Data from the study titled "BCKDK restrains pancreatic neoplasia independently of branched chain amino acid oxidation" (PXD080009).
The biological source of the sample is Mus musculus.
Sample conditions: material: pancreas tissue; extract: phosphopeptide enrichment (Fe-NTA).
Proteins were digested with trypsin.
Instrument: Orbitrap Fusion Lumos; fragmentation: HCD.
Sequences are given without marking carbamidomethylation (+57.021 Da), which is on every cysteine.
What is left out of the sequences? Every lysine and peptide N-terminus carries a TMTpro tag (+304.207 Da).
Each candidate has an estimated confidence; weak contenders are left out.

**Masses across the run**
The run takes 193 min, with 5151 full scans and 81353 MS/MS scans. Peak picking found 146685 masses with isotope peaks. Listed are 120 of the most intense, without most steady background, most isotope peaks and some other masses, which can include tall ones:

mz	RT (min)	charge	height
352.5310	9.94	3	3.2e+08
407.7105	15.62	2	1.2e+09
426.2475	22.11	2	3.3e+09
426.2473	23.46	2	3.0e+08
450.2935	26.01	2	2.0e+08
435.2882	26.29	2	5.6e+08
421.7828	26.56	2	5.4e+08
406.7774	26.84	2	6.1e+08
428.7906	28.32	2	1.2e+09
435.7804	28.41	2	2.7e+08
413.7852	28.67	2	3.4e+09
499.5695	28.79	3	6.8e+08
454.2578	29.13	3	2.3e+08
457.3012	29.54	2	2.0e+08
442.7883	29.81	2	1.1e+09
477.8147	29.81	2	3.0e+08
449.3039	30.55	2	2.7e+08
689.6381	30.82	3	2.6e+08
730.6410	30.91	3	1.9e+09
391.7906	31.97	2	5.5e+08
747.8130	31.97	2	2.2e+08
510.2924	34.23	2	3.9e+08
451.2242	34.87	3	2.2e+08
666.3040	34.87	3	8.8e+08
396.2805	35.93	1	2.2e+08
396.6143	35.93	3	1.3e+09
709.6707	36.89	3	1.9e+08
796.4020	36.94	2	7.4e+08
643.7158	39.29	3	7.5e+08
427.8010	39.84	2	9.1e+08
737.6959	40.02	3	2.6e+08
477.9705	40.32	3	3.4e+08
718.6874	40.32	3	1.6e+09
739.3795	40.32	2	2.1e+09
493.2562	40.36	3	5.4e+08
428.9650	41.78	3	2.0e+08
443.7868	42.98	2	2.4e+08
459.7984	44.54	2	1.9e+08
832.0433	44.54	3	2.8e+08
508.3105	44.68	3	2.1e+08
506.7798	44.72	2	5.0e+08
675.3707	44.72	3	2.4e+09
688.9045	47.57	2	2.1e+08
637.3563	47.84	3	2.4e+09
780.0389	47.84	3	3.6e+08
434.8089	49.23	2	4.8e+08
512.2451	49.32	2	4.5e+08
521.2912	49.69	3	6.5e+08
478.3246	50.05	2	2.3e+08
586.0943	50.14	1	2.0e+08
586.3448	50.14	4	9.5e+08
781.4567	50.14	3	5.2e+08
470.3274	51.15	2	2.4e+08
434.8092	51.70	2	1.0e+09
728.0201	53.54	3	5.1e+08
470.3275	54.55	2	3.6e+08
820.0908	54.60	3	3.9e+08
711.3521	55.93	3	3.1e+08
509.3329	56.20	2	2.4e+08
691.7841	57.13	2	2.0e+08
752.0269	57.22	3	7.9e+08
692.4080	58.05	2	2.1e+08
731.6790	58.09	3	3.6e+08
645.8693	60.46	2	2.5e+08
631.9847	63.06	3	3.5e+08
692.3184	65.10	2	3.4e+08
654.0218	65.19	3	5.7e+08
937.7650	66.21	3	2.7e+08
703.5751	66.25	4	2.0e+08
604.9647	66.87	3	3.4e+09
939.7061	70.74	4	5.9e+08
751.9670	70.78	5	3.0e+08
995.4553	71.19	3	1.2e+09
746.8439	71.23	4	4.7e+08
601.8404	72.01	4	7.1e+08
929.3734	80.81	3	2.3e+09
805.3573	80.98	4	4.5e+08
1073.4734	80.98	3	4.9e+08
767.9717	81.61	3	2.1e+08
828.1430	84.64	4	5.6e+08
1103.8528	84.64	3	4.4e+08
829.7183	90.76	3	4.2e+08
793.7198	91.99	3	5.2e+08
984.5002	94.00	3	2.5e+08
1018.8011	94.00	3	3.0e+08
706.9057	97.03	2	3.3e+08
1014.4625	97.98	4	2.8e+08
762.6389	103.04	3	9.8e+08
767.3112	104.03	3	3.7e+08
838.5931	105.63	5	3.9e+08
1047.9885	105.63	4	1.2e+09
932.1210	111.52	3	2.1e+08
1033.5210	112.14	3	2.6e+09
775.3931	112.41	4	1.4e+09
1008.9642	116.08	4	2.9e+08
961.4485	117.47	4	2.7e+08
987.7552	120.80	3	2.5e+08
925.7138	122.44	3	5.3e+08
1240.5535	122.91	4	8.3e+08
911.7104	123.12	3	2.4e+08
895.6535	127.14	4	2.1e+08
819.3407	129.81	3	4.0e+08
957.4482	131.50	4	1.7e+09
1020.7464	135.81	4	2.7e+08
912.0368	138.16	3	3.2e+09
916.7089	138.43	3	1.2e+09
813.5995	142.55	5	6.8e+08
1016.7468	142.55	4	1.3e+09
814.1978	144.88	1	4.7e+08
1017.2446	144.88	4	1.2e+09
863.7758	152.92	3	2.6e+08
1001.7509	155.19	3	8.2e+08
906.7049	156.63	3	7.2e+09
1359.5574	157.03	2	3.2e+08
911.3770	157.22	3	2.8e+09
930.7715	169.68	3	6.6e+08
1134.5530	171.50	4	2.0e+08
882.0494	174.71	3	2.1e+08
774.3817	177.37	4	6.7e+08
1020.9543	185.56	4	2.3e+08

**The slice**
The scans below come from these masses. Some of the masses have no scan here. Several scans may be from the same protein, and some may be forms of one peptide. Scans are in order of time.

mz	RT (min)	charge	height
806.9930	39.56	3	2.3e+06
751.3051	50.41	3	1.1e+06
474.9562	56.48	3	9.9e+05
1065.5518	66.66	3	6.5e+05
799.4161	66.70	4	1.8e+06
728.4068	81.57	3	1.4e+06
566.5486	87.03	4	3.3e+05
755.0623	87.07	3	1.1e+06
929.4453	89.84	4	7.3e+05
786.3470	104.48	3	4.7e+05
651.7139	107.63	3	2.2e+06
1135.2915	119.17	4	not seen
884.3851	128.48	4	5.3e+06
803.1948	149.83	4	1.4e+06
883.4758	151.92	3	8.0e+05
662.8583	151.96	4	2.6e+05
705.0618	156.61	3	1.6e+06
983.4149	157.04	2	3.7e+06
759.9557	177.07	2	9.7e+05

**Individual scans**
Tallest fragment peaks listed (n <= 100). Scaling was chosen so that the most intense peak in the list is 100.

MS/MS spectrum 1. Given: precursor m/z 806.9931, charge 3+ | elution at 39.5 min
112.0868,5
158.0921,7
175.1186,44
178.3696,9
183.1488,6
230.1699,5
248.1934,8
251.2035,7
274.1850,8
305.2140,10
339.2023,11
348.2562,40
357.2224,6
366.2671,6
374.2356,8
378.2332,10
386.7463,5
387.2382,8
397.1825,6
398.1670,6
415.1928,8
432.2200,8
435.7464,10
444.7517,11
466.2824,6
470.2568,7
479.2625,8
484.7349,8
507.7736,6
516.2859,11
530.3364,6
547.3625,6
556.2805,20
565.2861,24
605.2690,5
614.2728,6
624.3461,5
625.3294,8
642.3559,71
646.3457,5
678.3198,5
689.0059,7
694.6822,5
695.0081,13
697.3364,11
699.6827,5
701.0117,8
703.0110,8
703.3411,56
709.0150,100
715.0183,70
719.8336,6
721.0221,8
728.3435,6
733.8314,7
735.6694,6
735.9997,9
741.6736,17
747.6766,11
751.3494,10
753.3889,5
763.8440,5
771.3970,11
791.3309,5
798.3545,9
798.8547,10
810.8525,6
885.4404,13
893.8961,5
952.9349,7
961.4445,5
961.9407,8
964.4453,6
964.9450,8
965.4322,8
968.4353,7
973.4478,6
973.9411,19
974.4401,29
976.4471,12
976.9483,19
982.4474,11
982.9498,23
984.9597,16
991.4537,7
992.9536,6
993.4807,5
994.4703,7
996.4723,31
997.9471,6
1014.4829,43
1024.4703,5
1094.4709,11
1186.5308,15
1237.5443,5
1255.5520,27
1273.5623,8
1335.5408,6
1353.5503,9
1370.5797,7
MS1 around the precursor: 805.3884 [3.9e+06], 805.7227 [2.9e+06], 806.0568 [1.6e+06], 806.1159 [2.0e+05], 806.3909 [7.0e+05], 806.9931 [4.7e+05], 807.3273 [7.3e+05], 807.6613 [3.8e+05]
Peak identities: {"y5": 642.3559, "y1": 175.1186, "y8": 1014.4829, "y8-H2O": 996.4723, "y11-H3PO4": 1255.5520, "y10": 1186.5308, "y7": 885.4404, "b3-H3PO4": 697.3364, "y6": 771.3970, "int PIQ": 339.2023, "whole tag": 305.2140, "y5-NH3": 625.3294, "b5-H3PO4²⁺": 484.7349, "y3": 432.2200, "y3-NH3": 415.1928, "y12-H3PO4": 1370.5797, "y1-NH3": 158.0921, "b2-H3PO4": 530.3364, "y13-H3PO4²⁺": 763.8440, "y6-H2O": 753.3889, "y5-H2O": 624.3461, "immonium R-NH3": 112.0868}
Proposed peptides:
- S[Phospho]RS[Phospho]RDS[Phospho]GDENEPIQER (likely, 75%)
Protein: Palladin (Palld, Q9ET54), if the peptide is right

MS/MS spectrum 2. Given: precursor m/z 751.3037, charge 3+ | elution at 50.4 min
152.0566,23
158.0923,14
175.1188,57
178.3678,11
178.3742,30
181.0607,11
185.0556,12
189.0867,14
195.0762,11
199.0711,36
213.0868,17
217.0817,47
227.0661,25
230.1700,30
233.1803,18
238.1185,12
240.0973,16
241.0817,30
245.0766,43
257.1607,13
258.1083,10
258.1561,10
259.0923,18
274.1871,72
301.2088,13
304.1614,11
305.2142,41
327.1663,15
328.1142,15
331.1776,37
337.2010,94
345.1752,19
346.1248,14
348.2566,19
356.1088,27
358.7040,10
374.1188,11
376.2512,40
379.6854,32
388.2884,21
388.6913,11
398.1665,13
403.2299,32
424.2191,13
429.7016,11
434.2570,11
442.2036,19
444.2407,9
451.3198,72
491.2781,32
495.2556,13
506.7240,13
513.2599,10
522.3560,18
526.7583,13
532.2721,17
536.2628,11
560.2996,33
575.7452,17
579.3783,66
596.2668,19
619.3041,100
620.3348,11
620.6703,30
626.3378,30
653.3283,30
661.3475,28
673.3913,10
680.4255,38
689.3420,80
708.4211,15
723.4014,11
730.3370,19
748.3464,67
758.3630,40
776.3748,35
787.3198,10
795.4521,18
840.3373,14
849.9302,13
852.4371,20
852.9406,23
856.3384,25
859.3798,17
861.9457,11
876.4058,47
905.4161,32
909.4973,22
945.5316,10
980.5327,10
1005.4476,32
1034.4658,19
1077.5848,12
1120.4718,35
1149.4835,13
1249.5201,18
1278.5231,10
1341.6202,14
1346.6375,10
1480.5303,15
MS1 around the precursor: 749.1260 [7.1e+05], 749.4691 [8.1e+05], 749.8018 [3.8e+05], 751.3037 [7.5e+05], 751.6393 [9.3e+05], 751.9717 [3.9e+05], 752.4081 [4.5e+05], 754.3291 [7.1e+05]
Peak identities: {"y5": 619.3041, "b4-H3PO4": 689.3420, "y2": 274.1871, "y6": 748.3464, "y1": 175.1188, "y7": 876.4058, "whole tag": 305.2142, "b1": 376.2512, "y9": 1120.4718, "b5-H3PO4": 776.3748, "b3-H3PO4": 560.2996, "y3": 403.2299, "b6-H3PO4": 905.4161, "b2": 491.2781, "y8": 1005.4476, "int EED-H2O": 356.1088, "b5-H2O": 856.3384, "a1": 348.2566, "y6-H2O": 730.3370, "b7-H3PO4": 1034.4658, "y10": 1249.5201, "y7-NH3": 859.3798, "y4": 532.2721, "int ESE-H2O": 328.1142, "y1-NH3": 158.0923, "int ESE": 346.1248, "b8-H3PO4": 1149.4835, "y2-NH3": 257.1607, "int EED": 374.1188, "y7-H2O²⁺": 429.7016, "b9-H3PO4": 1278.5231, "b4": 787.3198}
Proposed peptides:
- ADS[Phospho]ESEEDEQESEEVR (near certain, 99%)
Protein: Splicing factor C9orf78 homolog (Q3TQI7)

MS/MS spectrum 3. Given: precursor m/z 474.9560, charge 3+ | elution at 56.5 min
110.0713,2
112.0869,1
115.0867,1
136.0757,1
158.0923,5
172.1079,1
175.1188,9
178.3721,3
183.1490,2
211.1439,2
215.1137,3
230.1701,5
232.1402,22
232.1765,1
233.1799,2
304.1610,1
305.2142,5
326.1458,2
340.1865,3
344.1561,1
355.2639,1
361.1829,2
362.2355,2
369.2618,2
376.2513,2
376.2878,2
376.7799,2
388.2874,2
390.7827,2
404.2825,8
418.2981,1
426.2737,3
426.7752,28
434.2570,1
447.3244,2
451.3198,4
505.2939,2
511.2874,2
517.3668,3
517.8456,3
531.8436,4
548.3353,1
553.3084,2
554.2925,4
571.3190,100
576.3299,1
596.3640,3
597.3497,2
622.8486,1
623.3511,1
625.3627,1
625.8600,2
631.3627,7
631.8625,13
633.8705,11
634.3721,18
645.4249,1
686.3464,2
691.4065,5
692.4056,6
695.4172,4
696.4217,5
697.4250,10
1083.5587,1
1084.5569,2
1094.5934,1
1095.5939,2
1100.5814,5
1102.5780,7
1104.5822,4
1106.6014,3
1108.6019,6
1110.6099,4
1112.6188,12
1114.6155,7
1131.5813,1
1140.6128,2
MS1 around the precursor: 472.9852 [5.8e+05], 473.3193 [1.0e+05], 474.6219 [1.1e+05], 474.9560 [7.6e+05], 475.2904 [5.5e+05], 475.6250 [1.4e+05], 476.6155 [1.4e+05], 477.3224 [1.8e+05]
Peak identities: {"y5": 571.3190, "b2²⁺": 426.7752, "y2": 232.1402, "y1": 175.1188, "whole tag": 305.2142, "y1-NH3": 158.0923, "b4²⁺": 531.8436, "y5-NH3": 554.2925, "b5²⁺": 596.3640, "y2-NH3": 215.1137, "int PLE": 340.1865, "int PL": 211.1439, "y6": 686.3464, "y5-H2O": 553.3084, "int PL-CO": 183.1490, "b1²⁺": 369.2618, "y3": 361.1829, "immonium R-NH3": 112.0869, "y3-NH3": 344.1561}
Proposed peptides:
- KDPLEGR (near certain, 99%)
Protein: Malectin (Mlec, Q6ZQI3)

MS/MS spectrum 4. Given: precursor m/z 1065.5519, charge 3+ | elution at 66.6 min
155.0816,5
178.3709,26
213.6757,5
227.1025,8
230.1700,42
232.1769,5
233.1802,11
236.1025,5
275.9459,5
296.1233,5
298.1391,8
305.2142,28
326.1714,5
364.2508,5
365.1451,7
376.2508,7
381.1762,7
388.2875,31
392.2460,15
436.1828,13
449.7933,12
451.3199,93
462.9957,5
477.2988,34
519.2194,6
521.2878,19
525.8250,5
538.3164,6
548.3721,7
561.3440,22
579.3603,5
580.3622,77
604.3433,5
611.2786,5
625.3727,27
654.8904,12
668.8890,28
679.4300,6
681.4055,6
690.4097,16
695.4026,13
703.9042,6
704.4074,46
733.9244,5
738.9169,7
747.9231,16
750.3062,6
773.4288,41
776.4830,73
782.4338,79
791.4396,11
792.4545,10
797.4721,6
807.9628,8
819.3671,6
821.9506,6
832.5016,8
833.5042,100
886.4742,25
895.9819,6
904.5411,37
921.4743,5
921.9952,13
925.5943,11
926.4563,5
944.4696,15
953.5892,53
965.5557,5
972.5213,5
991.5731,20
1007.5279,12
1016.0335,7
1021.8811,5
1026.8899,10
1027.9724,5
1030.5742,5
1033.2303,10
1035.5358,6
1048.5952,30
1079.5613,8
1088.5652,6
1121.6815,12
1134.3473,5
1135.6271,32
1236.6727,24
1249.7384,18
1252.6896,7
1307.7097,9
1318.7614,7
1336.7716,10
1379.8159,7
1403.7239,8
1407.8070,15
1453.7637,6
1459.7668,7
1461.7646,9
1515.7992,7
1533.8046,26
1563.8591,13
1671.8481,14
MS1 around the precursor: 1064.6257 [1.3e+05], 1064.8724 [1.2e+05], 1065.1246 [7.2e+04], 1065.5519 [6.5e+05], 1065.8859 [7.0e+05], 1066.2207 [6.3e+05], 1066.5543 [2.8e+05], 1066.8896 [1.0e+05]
Peak identities: {"y5": 833.5042, "y1": 451.3199, "b10-H3PO4²⁺": 782.4338, "y2": 580.3622, "y4": 776.4830, "b3": 953.5892, "b8²⁺": 704.4074, "y6": 904.5411, "b3²⁺": 477.2988, "y9": 1135.6271, "y8": 1048.5952, "whole tag": 305.2142, "b7²⁺": 668.8890, "b6²⁺": 625.3727, "y13": 1533.8046, "y10": 1236.6727, "b5²⁺": 561.3440, "y7": 991.5731, "b2": 521.2878, "b6": 1249.7384, "b9²⁺": 747.9231, "b12²⁺": 944.4696, "b1": 392.2460, "b8": 1407.8070, "b10-H3PO4": 1563.8591, "b8-H2O²⁺": 695.4026, "b5": 1121.6815, "a3": 925.5943, "b7": 1336.7716, "y11": 1307.7097, "int PEA": 298.1391, "int PE": 227.1025, "b7-H2O": 1318.7614, "a8": 1379.8159, "b9-H2O²⁺": 738.9169, "y13-H2O": 1515.7992, "y3": 679.4300, "a1": 364.2508, "int GP": 155.0816, "int PVE": 326.1714, "b4²⁺": 525.8250}
Proposed peptides:
- SEKPAQSASS[Phospho]PEATSGSAGPVEK (very likely, 90%)
- SEKPAQSAS[Phospho]SPEATSGSAGPVEK (long shot, 10%)
The fragments leave the site open.
Protein: Histone-lysine N-methyltransferase NSD3 (Nsd3, Q6P2L6)

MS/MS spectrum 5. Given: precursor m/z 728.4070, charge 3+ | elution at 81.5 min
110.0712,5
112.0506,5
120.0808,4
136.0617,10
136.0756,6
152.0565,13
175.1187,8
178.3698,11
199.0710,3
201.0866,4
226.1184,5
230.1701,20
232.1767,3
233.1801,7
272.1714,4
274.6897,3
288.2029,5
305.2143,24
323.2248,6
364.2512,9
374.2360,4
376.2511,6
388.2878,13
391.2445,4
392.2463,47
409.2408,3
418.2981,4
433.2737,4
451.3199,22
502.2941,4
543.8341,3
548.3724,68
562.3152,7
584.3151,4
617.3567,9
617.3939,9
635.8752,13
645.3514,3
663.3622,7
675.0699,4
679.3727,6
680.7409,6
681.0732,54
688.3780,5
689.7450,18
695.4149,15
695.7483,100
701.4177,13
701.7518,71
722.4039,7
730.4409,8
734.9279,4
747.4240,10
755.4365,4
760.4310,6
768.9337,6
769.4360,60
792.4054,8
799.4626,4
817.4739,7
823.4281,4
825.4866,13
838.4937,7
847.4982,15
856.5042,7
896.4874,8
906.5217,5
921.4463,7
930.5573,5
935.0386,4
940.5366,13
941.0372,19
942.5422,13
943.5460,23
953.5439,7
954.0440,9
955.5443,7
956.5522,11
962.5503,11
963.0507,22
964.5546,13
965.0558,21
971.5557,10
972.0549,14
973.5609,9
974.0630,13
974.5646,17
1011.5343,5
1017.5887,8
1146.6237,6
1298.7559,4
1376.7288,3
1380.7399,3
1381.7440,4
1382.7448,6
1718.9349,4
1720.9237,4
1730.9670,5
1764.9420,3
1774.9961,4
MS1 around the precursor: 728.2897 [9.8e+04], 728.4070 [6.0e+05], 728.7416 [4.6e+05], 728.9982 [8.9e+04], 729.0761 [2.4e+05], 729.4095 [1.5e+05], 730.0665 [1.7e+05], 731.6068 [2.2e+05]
Peak identities: {"parent-H3PO4³⁺": 695.7483, "y2": 548.3724, "b12-H3PO4²⁺": 769.4360, "b1": 392.2463, "whole tag": 305.2143, "y1": 451.3199, "y13-H3PO4²⁺": 847.4982, "b9²⁺": 635.8752, "a1": 364.2512, "b3": 617.3567, "y3-H3PO4": 617.3939, "y13²⁺": 896.4874, "b4": 730.4409, "b7": 1017.5887, "b5": 817.4739, "parent-H2O³⁺": 722.4039, "b6": 930.5573, "b11²⁺": 734.9279, "b5-H2O": 799.4626, "y2²⁺": 274.6897}
Proposed peptides:
- SPQLSLSPRPTS[Phospho]PK (near certain, 99%)
Protein: Protein Wiz (Wiz, O88286)

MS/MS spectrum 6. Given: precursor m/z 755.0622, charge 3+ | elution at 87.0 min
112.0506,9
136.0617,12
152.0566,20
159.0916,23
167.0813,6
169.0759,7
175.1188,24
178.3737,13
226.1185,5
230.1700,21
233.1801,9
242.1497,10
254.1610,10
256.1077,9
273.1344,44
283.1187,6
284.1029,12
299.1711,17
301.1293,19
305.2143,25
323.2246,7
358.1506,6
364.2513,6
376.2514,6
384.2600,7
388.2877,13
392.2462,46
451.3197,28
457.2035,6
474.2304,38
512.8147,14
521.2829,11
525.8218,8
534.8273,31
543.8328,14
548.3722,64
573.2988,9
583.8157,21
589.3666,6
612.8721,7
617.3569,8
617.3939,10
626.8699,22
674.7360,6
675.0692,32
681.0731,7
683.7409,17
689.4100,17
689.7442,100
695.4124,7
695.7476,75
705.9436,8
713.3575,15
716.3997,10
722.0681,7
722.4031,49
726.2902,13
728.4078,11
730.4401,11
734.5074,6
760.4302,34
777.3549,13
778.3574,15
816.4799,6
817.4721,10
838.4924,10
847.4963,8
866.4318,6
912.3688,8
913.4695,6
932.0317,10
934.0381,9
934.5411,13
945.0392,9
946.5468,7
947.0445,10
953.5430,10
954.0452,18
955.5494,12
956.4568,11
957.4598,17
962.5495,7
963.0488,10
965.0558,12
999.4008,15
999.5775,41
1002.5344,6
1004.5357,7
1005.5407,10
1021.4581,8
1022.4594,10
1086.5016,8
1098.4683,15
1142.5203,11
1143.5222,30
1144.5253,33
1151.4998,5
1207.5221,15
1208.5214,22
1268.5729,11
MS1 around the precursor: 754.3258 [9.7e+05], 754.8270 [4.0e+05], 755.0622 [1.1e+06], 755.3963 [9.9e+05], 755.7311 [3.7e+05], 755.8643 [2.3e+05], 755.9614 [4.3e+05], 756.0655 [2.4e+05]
Relative to scan 5, the neutral mass is about 79.97 Da heavier. The peaks in common include scan 5's b1, b3, b4, b5, y1 and y2.
Peak identities: {"y2": 548.3722, "parent-H3PO4³⁺": 722.4031, "b1": 392.2462, "b7-H3PO4": 999.5775, "y7-H3PO4²⁺": 534.8273, "y1": 451.3197, "whole tag": 305.2143, "b9-H3PO4²⁺": 626.8699, "y7²⁺": 583.8157, "b4": 730.4401, "y3-H3PO4": 617.3939, "b5": 817.4721, "b3": 617.3569, "y5": 913.4695, "a3": 589.3666, "a1": 364.2513}
Proposed peptides:
- SPQLSLS[Phospho]PRPTS[Phospho]PK (very likely, 95%)
Protein: Protein Wiz (Wiz, O88286)

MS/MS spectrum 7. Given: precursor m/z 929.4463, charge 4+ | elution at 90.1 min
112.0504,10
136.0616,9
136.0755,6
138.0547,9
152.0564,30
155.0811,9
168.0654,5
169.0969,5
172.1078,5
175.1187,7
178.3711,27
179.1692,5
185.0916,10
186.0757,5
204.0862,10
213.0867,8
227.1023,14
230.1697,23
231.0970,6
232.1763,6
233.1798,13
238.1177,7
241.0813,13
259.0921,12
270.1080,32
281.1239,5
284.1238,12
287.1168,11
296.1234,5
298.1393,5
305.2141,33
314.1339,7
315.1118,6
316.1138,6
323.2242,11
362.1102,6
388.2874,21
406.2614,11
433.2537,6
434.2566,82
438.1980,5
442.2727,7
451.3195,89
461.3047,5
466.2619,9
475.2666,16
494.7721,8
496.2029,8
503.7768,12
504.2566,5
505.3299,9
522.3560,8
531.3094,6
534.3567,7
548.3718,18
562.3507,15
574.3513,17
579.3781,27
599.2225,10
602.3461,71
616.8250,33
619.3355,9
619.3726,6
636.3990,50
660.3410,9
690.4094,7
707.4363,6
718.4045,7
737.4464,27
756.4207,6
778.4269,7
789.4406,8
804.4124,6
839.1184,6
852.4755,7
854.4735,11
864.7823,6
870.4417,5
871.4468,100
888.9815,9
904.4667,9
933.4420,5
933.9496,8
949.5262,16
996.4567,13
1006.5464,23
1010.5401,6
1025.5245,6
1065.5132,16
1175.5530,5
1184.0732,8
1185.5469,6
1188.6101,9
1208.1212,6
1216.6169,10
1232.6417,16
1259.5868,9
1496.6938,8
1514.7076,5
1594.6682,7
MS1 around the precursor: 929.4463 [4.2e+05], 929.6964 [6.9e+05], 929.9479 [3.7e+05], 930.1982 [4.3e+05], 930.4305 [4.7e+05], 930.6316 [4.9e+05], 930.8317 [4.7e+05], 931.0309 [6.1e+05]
Peak identities: {"b6": 871.4468, "y1": 451.3195, "b1": 434.2566, "b3": 602.3461, "y3": 636.3990, "y9²⁺": 616.8250, "whole tag": 305.2141, "int PGD": 270.1080, "y4": 737.4464, "y2": 579.3781, "y7": 1006.5464, "a3": 574.3513, "y6²⁺": 475.2666, "y9": 1232.6417, "y6": 949.5262, "b18-H3PO4²⁺": 1065.5132, "y2-NH3": 562.3507, "int PE": 227.1023, "int EE-H2O": 241.0813, "int EE": 259.0921, "int GPE": 284.1238, "y7²⁺": 503.7768, "a1": 406.2614, "int SP": 185.0916, "y21-H3PO4²⁺": 1216.6169, "y6-H2O²⁺": 466.2619, "int PG": 155.0811, "y10²⁺": 660.3410, "int PEGPD": 496.2029, "int DP": 213.0867, "y7-H2O²⁺": 494.7721, "b15²⁺": 933.9496, "y5": 852.4755, "int SPE": 314.1339, "y3-NH3": 619.3726, "b9": 1185.5469, "b8": 1025.5245, "int PPS[Phospho]": 362.1102, "int EE-CO": 231.0970, "y17-H3PO4²⁺": 1010.5401, "b5": 756.4207, "int PGC": 315.1118, "b2": 531.3094, "int SPE-H2O": 296.1234, "int PAPGD": 438.1980, "int PA": 169.0969}
Proposed peptides:
- EPAPGDPGCGPEELRPPS[Phospho]PASPEGPDTGQK (very likely, 95%)
Protein: Oxidation resistance protein 1 (Oxr1, E9Q0A7)

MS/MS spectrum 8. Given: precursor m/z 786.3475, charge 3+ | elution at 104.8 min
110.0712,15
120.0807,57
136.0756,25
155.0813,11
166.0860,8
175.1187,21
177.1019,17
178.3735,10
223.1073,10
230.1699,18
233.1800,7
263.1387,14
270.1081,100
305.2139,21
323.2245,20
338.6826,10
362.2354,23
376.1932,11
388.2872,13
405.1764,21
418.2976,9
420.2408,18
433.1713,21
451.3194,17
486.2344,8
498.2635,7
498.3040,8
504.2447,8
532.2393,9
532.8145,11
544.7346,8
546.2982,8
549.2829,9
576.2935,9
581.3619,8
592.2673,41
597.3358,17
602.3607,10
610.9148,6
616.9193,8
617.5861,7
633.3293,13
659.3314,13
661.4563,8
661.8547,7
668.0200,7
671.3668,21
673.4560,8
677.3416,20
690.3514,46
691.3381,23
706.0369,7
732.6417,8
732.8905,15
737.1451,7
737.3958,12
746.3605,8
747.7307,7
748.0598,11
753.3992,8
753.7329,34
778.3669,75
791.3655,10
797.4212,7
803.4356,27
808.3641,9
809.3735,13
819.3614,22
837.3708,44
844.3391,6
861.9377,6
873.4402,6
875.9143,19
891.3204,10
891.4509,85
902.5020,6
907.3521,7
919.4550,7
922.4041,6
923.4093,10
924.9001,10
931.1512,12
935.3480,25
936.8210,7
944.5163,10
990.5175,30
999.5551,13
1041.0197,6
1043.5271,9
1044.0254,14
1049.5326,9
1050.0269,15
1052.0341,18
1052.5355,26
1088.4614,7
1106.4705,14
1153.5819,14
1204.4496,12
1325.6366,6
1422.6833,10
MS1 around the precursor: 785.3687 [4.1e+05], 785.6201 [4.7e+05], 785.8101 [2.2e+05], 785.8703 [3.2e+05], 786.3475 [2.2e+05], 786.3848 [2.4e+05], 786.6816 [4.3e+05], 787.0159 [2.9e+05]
Peak identities: {"int PGD": 270.1081, "y8": 891.4509, "y7": 778.3669, "b5-H3PO4": 837.3708, "y5": 592.2673, "y9": 990.5175, "immonium Y": 136.0756, "b5": 935.3480, "y6": 691.3381, "int PGDY": 433.1713, "whole tag": 305.2139, "y1": 175.1187, "b4-H3PO4": 677.3416, "b1": 420.2408, "b8-H3PO4": 1106.4705, "y10": 1153.5819, "b8": 1204.4496, "y3": 376.1932, "y13": 1422.6833, "b3-H3PO4": 576.2935, "int PGDYV": 532.2393, "a5": 907.3521, "y12": 1325.6366, "y8-H2O": 873.4402}
Proposed peptides:
- DSS[Phospho]TCPGDYVLSVSENSR (toss-up, 50%)
- DS[Phospho]STCPGDYVLSVSENSR (long shot, 35%)
- DSST[Phospho]CPGDYVLSVSENSR (long shot, 10%)
The fragments leave the site open.
Protein: Crk-like protein (Crkl, P47941)

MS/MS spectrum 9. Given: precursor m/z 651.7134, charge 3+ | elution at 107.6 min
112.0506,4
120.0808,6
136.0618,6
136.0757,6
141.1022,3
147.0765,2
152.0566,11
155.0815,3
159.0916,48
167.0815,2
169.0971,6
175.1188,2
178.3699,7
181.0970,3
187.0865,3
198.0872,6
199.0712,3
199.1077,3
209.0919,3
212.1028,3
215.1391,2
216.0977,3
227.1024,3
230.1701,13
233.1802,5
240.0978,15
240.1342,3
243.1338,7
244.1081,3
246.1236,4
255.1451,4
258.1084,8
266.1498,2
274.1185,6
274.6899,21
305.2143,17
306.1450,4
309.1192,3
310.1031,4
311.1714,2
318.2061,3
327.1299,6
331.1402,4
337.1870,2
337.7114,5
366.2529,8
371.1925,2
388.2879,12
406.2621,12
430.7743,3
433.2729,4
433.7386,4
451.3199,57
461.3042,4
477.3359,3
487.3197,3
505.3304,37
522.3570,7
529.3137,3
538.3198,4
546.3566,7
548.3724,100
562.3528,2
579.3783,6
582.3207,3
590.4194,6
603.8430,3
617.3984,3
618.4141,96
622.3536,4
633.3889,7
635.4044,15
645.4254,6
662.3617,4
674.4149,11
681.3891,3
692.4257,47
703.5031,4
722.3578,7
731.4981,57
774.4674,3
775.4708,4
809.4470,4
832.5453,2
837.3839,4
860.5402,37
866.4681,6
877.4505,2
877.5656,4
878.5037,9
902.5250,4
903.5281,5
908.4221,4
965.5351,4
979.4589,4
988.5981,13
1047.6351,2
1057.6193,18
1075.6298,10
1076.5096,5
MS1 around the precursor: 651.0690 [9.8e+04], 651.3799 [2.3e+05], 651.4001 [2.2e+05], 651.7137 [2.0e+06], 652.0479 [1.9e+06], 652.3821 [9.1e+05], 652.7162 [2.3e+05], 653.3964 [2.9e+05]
Peak identities: {"y2": 548.3724, "b3": 618.4141, "b4": 731.4981, "y1": 451.3199, "immonium W": 159.0916, "y4": 692.4257, "b2": 505.3304, "b5": 860.5402, "y2²⁺": 274.6899, "b7-H2O": 1057.6193, "whole tag": 305.2143, "y3": 635.4044, "int EQ-H2O": 240.0978, "b6": 988.5981, "b1": 406.2621, "y4-H2O": 674.4149, "b7": 1075.6298, "y5": 878.5037, "int EQ": 258.1084, "int IE": 243.1338, "int SW": 274.1185, "int QS-H2O": 198.0872, "a3": 590.4194, "y4-H2O²⁺": 337.7114, "int SWG": 331.1402, "y6": 965.5351, "a4": 703.5031, "int SW-CO": 246.1236, "int WG": 244.1081, "int QS": 216.0977, "b2-H2O": 487.3197, "y3-H2O": 617.3984, "y3²⁺": 318.2061, "a2": 477.3359, "int IEQ": 371.1925, "int IE-CO": 215.1391, "a5": 832.5453, "a7": 1047.6351}
Proposed peptides:
- TVIIEQSWGSPK (near certain, 99%)
Protein: 60 kDa heat shock protein, mitochondrial (Hspd1, P63038)

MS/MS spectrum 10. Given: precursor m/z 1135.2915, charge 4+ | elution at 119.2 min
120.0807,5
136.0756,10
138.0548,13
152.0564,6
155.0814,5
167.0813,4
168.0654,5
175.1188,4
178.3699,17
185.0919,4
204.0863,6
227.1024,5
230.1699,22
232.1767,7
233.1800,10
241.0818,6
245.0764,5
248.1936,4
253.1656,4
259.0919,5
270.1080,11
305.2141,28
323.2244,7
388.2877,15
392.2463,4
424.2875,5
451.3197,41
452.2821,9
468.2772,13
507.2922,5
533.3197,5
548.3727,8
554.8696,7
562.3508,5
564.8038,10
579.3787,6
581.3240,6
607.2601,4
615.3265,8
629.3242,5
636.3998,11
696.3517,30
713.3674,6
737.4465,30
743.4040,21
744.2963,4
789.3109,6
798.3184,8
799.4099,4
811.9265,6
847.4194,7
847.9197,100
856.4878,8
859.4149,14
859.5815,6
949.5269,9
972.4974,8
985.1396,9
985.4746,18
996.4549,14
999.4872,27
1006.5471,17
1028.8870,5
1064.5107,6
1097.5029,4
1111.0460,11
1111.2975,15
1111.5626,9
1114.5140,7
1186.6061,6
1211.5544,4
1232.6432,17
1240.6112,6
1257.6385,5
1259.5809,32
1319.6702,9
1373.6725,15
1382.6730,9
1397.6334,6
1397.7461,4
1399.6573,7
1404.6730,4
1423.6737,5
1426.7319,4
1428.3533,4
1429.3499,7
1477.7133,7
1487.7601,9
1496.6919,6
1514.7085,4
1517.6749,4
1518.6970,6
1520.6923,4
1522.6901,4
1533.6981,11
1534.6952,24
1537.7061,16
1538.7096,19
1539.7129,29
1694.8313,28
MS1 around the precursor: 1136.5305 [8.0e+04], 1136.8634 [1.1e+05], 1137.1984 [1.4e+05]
Against scan 7, this peptide measures about 823.38 Da heavier. The peaks in common include that scan's y1, y2, y3, y4, y6, y7 and y9. Moved by the same mass: that scan's b1 to 1257.6385 (b7 here), b6 to 1694.8313 (b12 here).
Peak identities: {"b12²⁺": 847.9197, "y1": 451.3197, "y4": 737.4465, "b3": 696.3517, "whole tag": 305.2141, "b12": 1694.8313, "y9": 1232.6432, "y7": 1006.5471, "y11-NH3": 1373.6725, "b4": 859.4149, "b15-NH3²⁺": 996.4549, "int PGD": 270.1080, "y3": 636.3998, "b6²⁺": 564.8038, "immonium Y": 136.0756, "b6-NH3": 1111.5626, "y10": 1319.6702, "b1": 452.2821, "y6": 949.5269, "y12": 1487.7601, "b5": 972.4974, "y2": 579.3787, "b9²⁺": 713.3674, "int EE-H2O": 241.0818, "b2": 581.3240, "b7-NH3": 1240.6112, "immonium F": 120.0807, "b7²⁺": 629.3242, "a1": 424.2875, "b7": 1257.6385, "y2-NH3": 562.3508, "int PG": 155.0814, "int ED": 245.0764, "int EP": 227.1024, "int EE": 259.0919, "b24-NH3²⁺": 1517.6749, "int SP-H2O": 167.0813, "int SP": 185.0919}
Proposed peptides:
- FEDYLREPAPGDPGCGPEELRPPS[Phospho]PASPEGPDTGQK (very likely, 90%)
- FEDYLREPAPGDPGCGPEELRPPSPAS[Phospho]PEGPDTGQK (long shot, 10%)
The fragments leave the site open.
Protein: Oxidation resistance protein 1 (Oxr1, E9Q0A7)

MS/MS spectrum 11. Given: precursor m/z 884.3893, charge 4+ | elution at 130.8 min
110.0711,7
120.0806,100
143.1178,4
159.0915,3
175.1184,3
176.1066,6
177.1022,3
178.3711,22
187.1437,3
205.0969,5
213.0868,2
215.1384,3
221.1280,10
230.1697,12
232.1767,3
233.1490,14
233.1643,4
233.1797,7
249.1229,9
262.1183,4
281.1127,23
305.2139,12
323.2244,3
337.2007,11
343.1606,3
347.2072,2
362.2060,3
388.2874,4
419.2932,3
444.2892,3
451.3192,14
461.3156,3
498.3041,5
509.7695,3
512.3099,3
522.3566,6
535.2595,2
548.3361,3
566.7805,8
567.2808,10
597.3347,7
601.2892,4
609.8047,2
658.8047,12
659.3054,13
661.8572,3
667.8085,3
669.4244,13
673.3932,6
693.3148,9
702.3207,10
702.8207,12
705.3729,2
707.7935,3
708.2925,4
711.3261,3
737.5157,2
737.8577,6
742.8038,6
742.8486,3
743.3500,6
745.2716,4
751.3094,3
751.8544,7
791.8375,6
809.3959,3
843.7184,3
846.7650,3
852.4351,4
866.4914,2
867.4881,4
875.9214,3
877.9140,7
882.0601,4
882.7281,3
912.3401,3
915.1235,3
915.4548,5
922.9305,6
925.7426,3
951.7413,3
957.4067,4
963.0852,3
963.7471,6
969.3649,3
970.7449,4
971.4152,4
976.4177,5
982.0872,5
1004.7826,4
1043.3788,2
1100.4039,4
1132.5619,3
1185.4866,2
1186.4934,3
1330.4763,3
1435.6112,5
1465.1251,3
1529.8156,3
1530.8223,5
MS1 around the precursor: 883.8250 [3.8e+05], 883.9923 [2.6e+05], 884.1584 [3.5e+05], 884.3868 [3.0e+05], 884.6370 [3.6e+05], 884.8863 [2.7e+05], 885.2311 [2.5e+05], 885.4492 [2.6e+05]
Peak identities: {"immonium F": 120.0806, "y2": 233.1490, "b9-H3PO4²⁺ 13C": 659.3054, "b9-H3PO4²⁺": 658.8047, "b10-H3PO4²⁺ 13C": 702.8207, "whole tag": 305.2139, "b3²⁺": 337.2007, "b10-H3PO4²⁺": 702.3207, "b7²⁺ 13C": 567.2808, "b7²⁺": 566.7805, "immonium H": 110.0711, "b11-H3PO4²⁺": 751.8544, "b3": 673.3932, "b11-H2O²⁺": 791.8375, "b14-H3PO4²⁺": 922.9305, "b8-H3PO4²⁺": 601.2892, "b9²⁺ 13C": 708.2925, "b22³⁺": 957.4067, "b10²⁺": 751.3094, "b9²⁺": 707.7935, "y2-H2O": 215.1384, "int LND": 343.1606, "b1": 461.3156, "b7": 1132.5619, "y3-H2O": 362.2060}
Proposed peptides:
- RPDNTEDS[Phospho]DSVLNDMSHGRDDEDGIFTL (very likely, 90%)
Protein: T-cell immunoglobulin and mucin domain-containing protein 4 (Timd4, Q6U7R4)

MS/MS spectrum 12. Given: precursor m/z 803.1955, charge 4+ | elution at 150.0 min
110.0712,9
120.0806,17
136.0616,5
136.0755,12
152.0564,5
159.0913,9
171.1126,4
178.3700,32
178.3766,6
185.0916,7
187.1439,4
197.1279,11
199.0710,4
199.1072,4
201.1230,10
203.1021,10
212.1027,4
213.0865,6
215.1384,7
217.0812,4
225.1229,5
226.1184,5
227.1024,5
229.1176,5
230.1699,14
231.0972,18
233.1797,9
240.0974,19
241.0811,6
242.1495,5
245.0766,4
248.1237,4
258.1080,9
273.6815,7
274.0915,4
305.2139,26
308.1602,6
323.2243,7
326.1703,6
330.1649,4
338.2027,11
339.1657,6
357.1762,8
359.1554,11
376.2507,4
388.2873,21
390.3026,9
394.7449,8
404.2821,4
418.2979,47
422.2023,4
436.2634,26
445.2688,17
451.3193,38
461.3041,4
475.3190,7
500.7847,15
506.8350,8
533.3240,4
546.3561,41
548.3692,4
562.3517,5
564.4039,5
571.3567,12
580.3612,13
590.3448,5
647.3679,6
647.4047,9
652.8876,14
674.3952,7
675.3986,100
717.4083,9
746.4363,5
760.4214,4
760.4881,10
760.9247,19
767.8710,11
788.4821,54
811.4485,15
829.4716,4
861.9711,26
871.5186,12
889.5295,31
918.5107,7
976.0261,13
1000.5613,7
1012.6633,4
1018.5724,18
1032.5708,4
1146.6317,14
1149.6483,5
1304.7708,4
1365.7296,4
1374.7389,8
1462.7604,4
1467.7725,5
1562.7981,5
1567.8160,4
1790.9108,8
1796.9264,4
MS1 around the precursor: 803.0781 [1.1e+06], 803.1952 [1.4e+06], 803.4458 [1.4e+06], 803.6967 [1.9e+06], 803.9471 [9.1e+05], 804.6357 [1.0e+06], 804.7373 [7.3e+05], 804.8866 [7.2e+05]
Peak identities: {"b3": 675.3986, "b4": 788.4821, "b1": 418.2979, "b2": 546.3561, "y1": 451.3193, "b5": 889.5295, "y9²⁺": 861.9711, "whole tag": 305.2139, "y7²⁺": 760.9247, "int QE-H2O": 240.0974, "b6": 1018.5724, "int TE": 231.0972, "y8²⁺": 811.4485, "b7": 1146.6317, "y5²⁺": 652.8876, "y11²⁺": 976.0261, "y2": 580.3612, "immonium Y": 136.0755, "y4²⁺": 571.3567, "b5-H2O": 871.5186, "int TEQ": 359.1554, "int IT-H2O": 197.1279, "a4": 760.4881, "int TT": 203.1021, "int LD-CO": 201.1230, "int QE": 258.1080, "a1": 390.3026, "a3": 647.4047, "y6²⁺": 717.4083, "b9": 1374.7389, "y3²⁺": 506.8350, "int QLD": 357.1762, "int IT": 215.1384, "y10²⁺": 918.5107, "int TT-H2O": 185.0916, "b6-H2O": 1000.5613, "int TE-H2O": 213.0865, "int LD": 229.1176, "int QL": 242.1495, "y2-H2O": 562.3517, "int DIT": 330.1649, "int SE-H2O": 199.0710, "y5": 1304.7708, "y3": 1012.6633, "int IT-CO": 187.1439, "y12²⁺": 1032.5708, "int SE": 217.0812}
Proposed peptides:
- IQEITEQLDITTSEYEKEK (near certain, 99%)
Protein: 60 kDa heat shock protein, mitochondrial (Hspd1, P63038)

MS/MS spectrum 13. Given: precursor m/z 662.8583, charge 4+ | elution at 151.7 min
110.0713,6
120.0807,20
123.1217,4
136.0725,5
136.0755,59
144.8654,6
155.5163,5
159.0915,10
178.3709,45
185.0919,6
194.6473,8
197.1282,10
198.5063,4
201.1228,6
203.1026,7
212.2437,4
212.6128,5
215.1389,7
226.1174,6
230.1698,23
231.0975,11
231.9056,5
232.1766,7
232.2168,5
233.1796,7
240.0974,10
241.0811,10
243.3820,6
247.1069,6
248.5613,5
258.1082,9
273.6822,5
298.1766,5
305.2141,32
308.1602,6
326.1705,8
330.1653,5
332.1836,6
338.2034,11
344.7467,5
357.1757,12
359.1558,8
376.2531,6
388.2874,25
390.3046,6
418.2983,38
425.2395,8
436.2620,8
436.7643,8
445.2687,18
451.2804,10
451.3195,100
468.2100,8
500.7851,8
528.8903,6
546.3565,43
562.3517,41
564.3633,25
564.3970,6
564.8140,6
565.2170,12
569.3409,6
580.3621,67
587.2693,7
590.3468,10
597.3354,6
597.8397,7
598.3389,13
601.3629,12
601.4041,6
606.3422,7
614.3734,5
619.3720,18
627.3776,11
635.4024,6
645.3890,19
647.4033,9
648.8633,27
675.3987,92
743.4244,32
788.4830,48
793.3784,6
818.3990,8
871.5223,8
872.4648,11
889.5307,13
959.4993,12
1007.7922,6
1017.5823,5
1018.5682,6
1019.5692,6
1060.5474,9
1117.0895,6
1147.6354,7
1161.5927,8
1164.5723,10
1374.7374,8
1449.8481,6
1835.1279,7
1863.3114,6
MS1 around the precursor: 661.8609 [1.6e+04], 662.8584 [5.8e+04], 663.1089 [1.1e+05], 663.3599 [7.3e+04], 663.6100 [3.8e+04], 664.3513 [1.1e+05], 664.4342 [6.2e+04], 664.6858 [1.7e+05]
Compared with scan 12, the neutral mass is about 561.35 Da lighter. The peaks in common include scan 12's b2, b3, b4, b5, b6, b9, y1 and y2. Moved by the same mass: scan 12's y5 to 743.4244 (y3 here).
Peak identities: {"y1": 451.3195, "b3": 675.3987, "y2": 580.3621, "immonium Y": 136.0755, "b4": 788.4830, "b2": 546.3565, "y2-H2O": 562.3517, "b1": 418.2983, "y3": 743.4244, "whole tag": 305.2141, "b5": 889.5307, "y5": 959.4993, "int QLD": 357.1757, "int TE": 231.0975, "y4": 872.4648, "int IT-H2O": 197.1282, "int QE-H2O": 240.0974, "y6": 1060.5474, "int QE": 258.1082, "a3": 647.4033, "y7": 1161.5927, "b5-H2O": 871.5223, "b9": 1374.7374, "int TEQ": 359.1558, "int IT": 215.1389, "int TT": 203.1026, "b6 13C": 1019.5692, "b6": 1018.5682, "a1": 390.3046, "int TT-H2O": 185.0919, "int DIT": 330.1653}
Proposed peptides:
- IQEITEQLDITTSEYEK (near certain, 99%)
Protein: 60 kDa heat shock protein, mitochondrial (Hspd1, P63038)

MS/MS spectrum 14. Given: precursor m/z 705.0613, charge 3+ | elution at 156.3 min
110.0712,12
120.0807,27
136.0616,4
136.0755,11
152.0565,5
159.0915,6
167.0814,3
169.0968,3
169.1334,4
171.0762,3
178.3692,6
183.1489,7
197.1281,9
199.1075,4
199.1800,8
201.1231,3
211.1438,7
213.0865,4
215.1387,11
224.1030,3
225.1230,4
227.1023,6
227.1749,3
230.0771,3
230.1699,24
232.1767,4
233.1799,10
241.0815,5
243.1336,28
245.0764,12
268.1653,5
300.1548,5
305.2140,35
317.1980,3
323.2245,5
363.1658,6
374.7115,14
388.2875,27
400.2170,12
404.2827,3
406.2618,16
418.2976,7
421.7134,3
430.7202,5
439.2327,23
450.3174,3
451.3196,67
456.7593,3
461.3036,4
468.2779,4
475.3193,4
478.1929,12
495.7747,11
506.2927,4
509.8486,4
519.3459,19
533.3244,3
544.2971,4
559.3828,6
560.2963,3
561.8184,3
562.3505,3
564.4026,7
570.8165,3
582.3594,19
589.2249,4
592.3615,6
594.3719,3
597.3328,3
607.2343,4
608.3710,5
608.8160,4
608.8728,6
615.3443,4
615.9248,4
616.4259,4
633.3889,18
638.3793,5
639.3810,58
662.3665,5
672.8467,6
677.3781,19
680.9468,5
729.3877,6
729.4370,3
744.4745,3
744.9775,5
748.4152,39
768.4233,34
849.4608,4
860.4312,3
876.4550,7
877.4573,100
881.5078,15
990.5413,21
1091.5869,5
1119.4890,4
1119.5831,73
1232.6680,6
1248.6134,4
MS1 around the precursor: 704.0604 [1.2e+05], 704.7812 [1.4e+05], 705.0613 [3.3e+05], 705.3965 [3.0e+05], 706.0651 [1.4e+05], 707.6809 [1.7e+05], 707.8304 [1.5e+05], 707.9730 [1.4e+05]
Peak identities: {"b5": 877.4573, "b7": 1119.5831, "y1": 451.3196, "y3": 639.3810, "b4": 748.4152, "whole tag": 305.2140, "y4": 768.4233, "int EL": 243.1336, "b6": 990.5413, "y2": 582.3594, "b2": 519.3459, "b3": 633.3889, "b1": 406.2618, "y5": 881.5078, "int DE": 245.0764, "int EL-CO": 215.1387, "int II-CO": 199.1800, "b8": 1232.6680, "int IEG": 300.1548, "a7": 1091.5869, "a5": 849.4608, "int EL-H2O": 225.1230, "int II": 227.1749, "b5-NH3": 860.4312, "int ND": 230.0771}
Proposed peptides:
- TLNDELEIIEGMK (near certain, 99%)
Protein: 60 kDa heat shock protein, mitochondrial (Hspd1, P63038)

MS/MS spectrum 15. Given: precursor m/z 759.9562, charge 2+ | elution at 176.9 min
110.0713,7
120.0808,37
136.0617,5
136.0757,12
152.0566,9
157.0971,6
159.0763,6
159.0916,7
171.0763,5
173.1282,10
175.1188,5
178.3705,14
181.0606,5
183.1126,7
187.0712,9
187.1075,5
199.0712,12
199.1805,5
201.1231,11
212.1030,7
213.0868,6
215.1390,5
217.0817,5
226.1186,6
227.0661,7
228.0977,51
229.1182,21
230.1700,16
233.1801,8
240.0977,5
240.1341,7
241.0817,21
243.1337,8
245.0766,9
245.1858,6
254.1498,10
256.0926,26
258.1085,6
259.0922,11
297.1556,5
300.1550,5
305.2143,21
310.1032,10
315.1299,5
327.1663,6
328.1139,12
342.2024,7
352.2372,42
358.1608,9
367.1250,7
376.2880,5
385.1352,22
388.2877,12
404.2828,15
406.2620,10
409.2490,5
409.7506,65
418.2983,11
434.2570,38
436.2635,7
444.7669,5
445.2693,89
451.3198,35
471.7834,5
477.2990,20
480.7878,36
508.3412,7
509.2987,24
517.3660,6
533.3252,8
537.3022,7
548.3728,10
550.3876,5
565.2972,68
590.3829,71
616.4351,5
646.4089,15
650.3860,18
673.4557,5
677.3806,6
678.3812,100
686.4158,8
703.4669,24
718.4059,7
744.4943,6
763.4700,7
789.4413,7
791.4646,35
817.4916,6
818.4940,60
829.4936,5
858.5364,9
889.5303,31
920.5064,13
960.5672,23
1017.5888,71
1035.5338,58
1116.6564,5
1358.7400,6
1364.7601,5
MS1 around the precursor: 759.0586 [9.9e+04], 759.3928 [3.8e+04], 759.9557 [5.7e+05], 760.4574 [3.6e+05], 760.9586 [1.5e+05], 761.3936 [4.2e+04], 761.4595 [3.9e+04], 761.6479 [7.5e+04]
Peak identities: {"b8": 1017.5888, "b3": 590.3829, "b5": 818.4940, "b6": 889.5303, "b4": 703.4669, "b7": 960.5672, "whole tag": 305.2143, "b2": 477.2990, "b1": 406.2620, "y2": 245.1858, "b9": 1116.6564}
Proposed peptides:
- TALLDAAGVASLL (near certain, 99%)
Protein: 60 kDa heat shock protein, mitochondrial (Hspd1, P63038)

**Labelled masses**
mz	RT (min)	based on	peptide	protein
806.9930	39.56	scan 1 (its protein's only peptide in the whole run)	S[Phospho]RS[Phospho]RDS[Phospho]GDENEPIQER (uncertain)	Palld, if the peptide is right (rests on one peptide)
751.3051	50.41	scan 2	ADS[Phospho]ESEEDEQESEEVR	Splicing factor C9orf78 homolog (Q3TQI7)
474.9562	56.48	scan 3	KDPLEGR	Mlec
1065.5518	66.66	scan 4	SEKPAQSASS[Phospho]PEATSGSAGPVEK (site uncertain)	Nsd3
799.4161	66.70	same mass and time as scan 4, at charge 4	SEKPAQSASS[Phospho]PEATSGSAGPVEK (site uncertain)	Nsd3
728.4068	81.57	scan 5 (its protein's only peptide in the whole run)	SPQLSLSPRPTS[Phospho]PK	Wiz (rests on one peptide)
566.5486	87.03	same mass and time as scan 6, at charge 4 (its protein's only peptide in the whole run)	SPQLSLS[Phospho]PRPTS[Phospho]PK	Wiz (rests on one peptide)
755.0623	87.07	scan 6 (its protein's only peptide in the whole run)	SPQLSLS[Phospho]PRPTS[Phospho]PK	Wiz (rests on one peptide)
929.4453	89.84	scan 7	EPAPGDPGCGPEELRPPS[Phospho]PASPEGPDTGQK	Oxr1
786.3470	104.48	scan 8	DSS[Phospho]TCPGDYVLSVSENSR (site uncertain)	Crkl
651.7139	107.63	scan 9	TVIIEQSWGSPK	Hspd1
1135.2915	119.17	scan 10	FEDYLREPAPGDPGCGPEELRPPS[Phospho]PASPEGPDTGQK (site uncertain)	Oxr1
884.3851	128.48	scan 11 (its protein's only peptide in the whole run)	RPDNTEDS[Phospho]DSVLNDMSHGRDDEDGIFTL	Timd4 (rests on one peptide)
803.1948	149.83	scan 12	IQEITEQLDITTSEYEKEK	Hspd1
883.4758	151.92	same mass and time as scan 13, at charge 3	IQEITEQLDITTSEYEK	Hspd1
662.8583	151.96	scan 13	IQEITEQLDITTSEYEK	Hspd1
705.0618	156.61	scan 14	TLNDELEIIEGMK	Hspd1
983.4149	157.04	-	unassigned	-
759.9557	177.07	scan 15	TALLDAAGVASLL	Hspd1

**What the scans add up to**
- Scans 7 and 10: 2 peptides of Oxidation resistance protein 1 (Oxr1, E9Q0A7). These scans cover residues 36-71 of its 832 residues.
- Scans 9, 12, 13, 14 and 15: 5 peptides of 60 kDa heat shock protein, mitochondrial (Hspd1, P63038). These scans cover residues 61-72, 206-218, 371-389 and 527-539 of its 573 residues.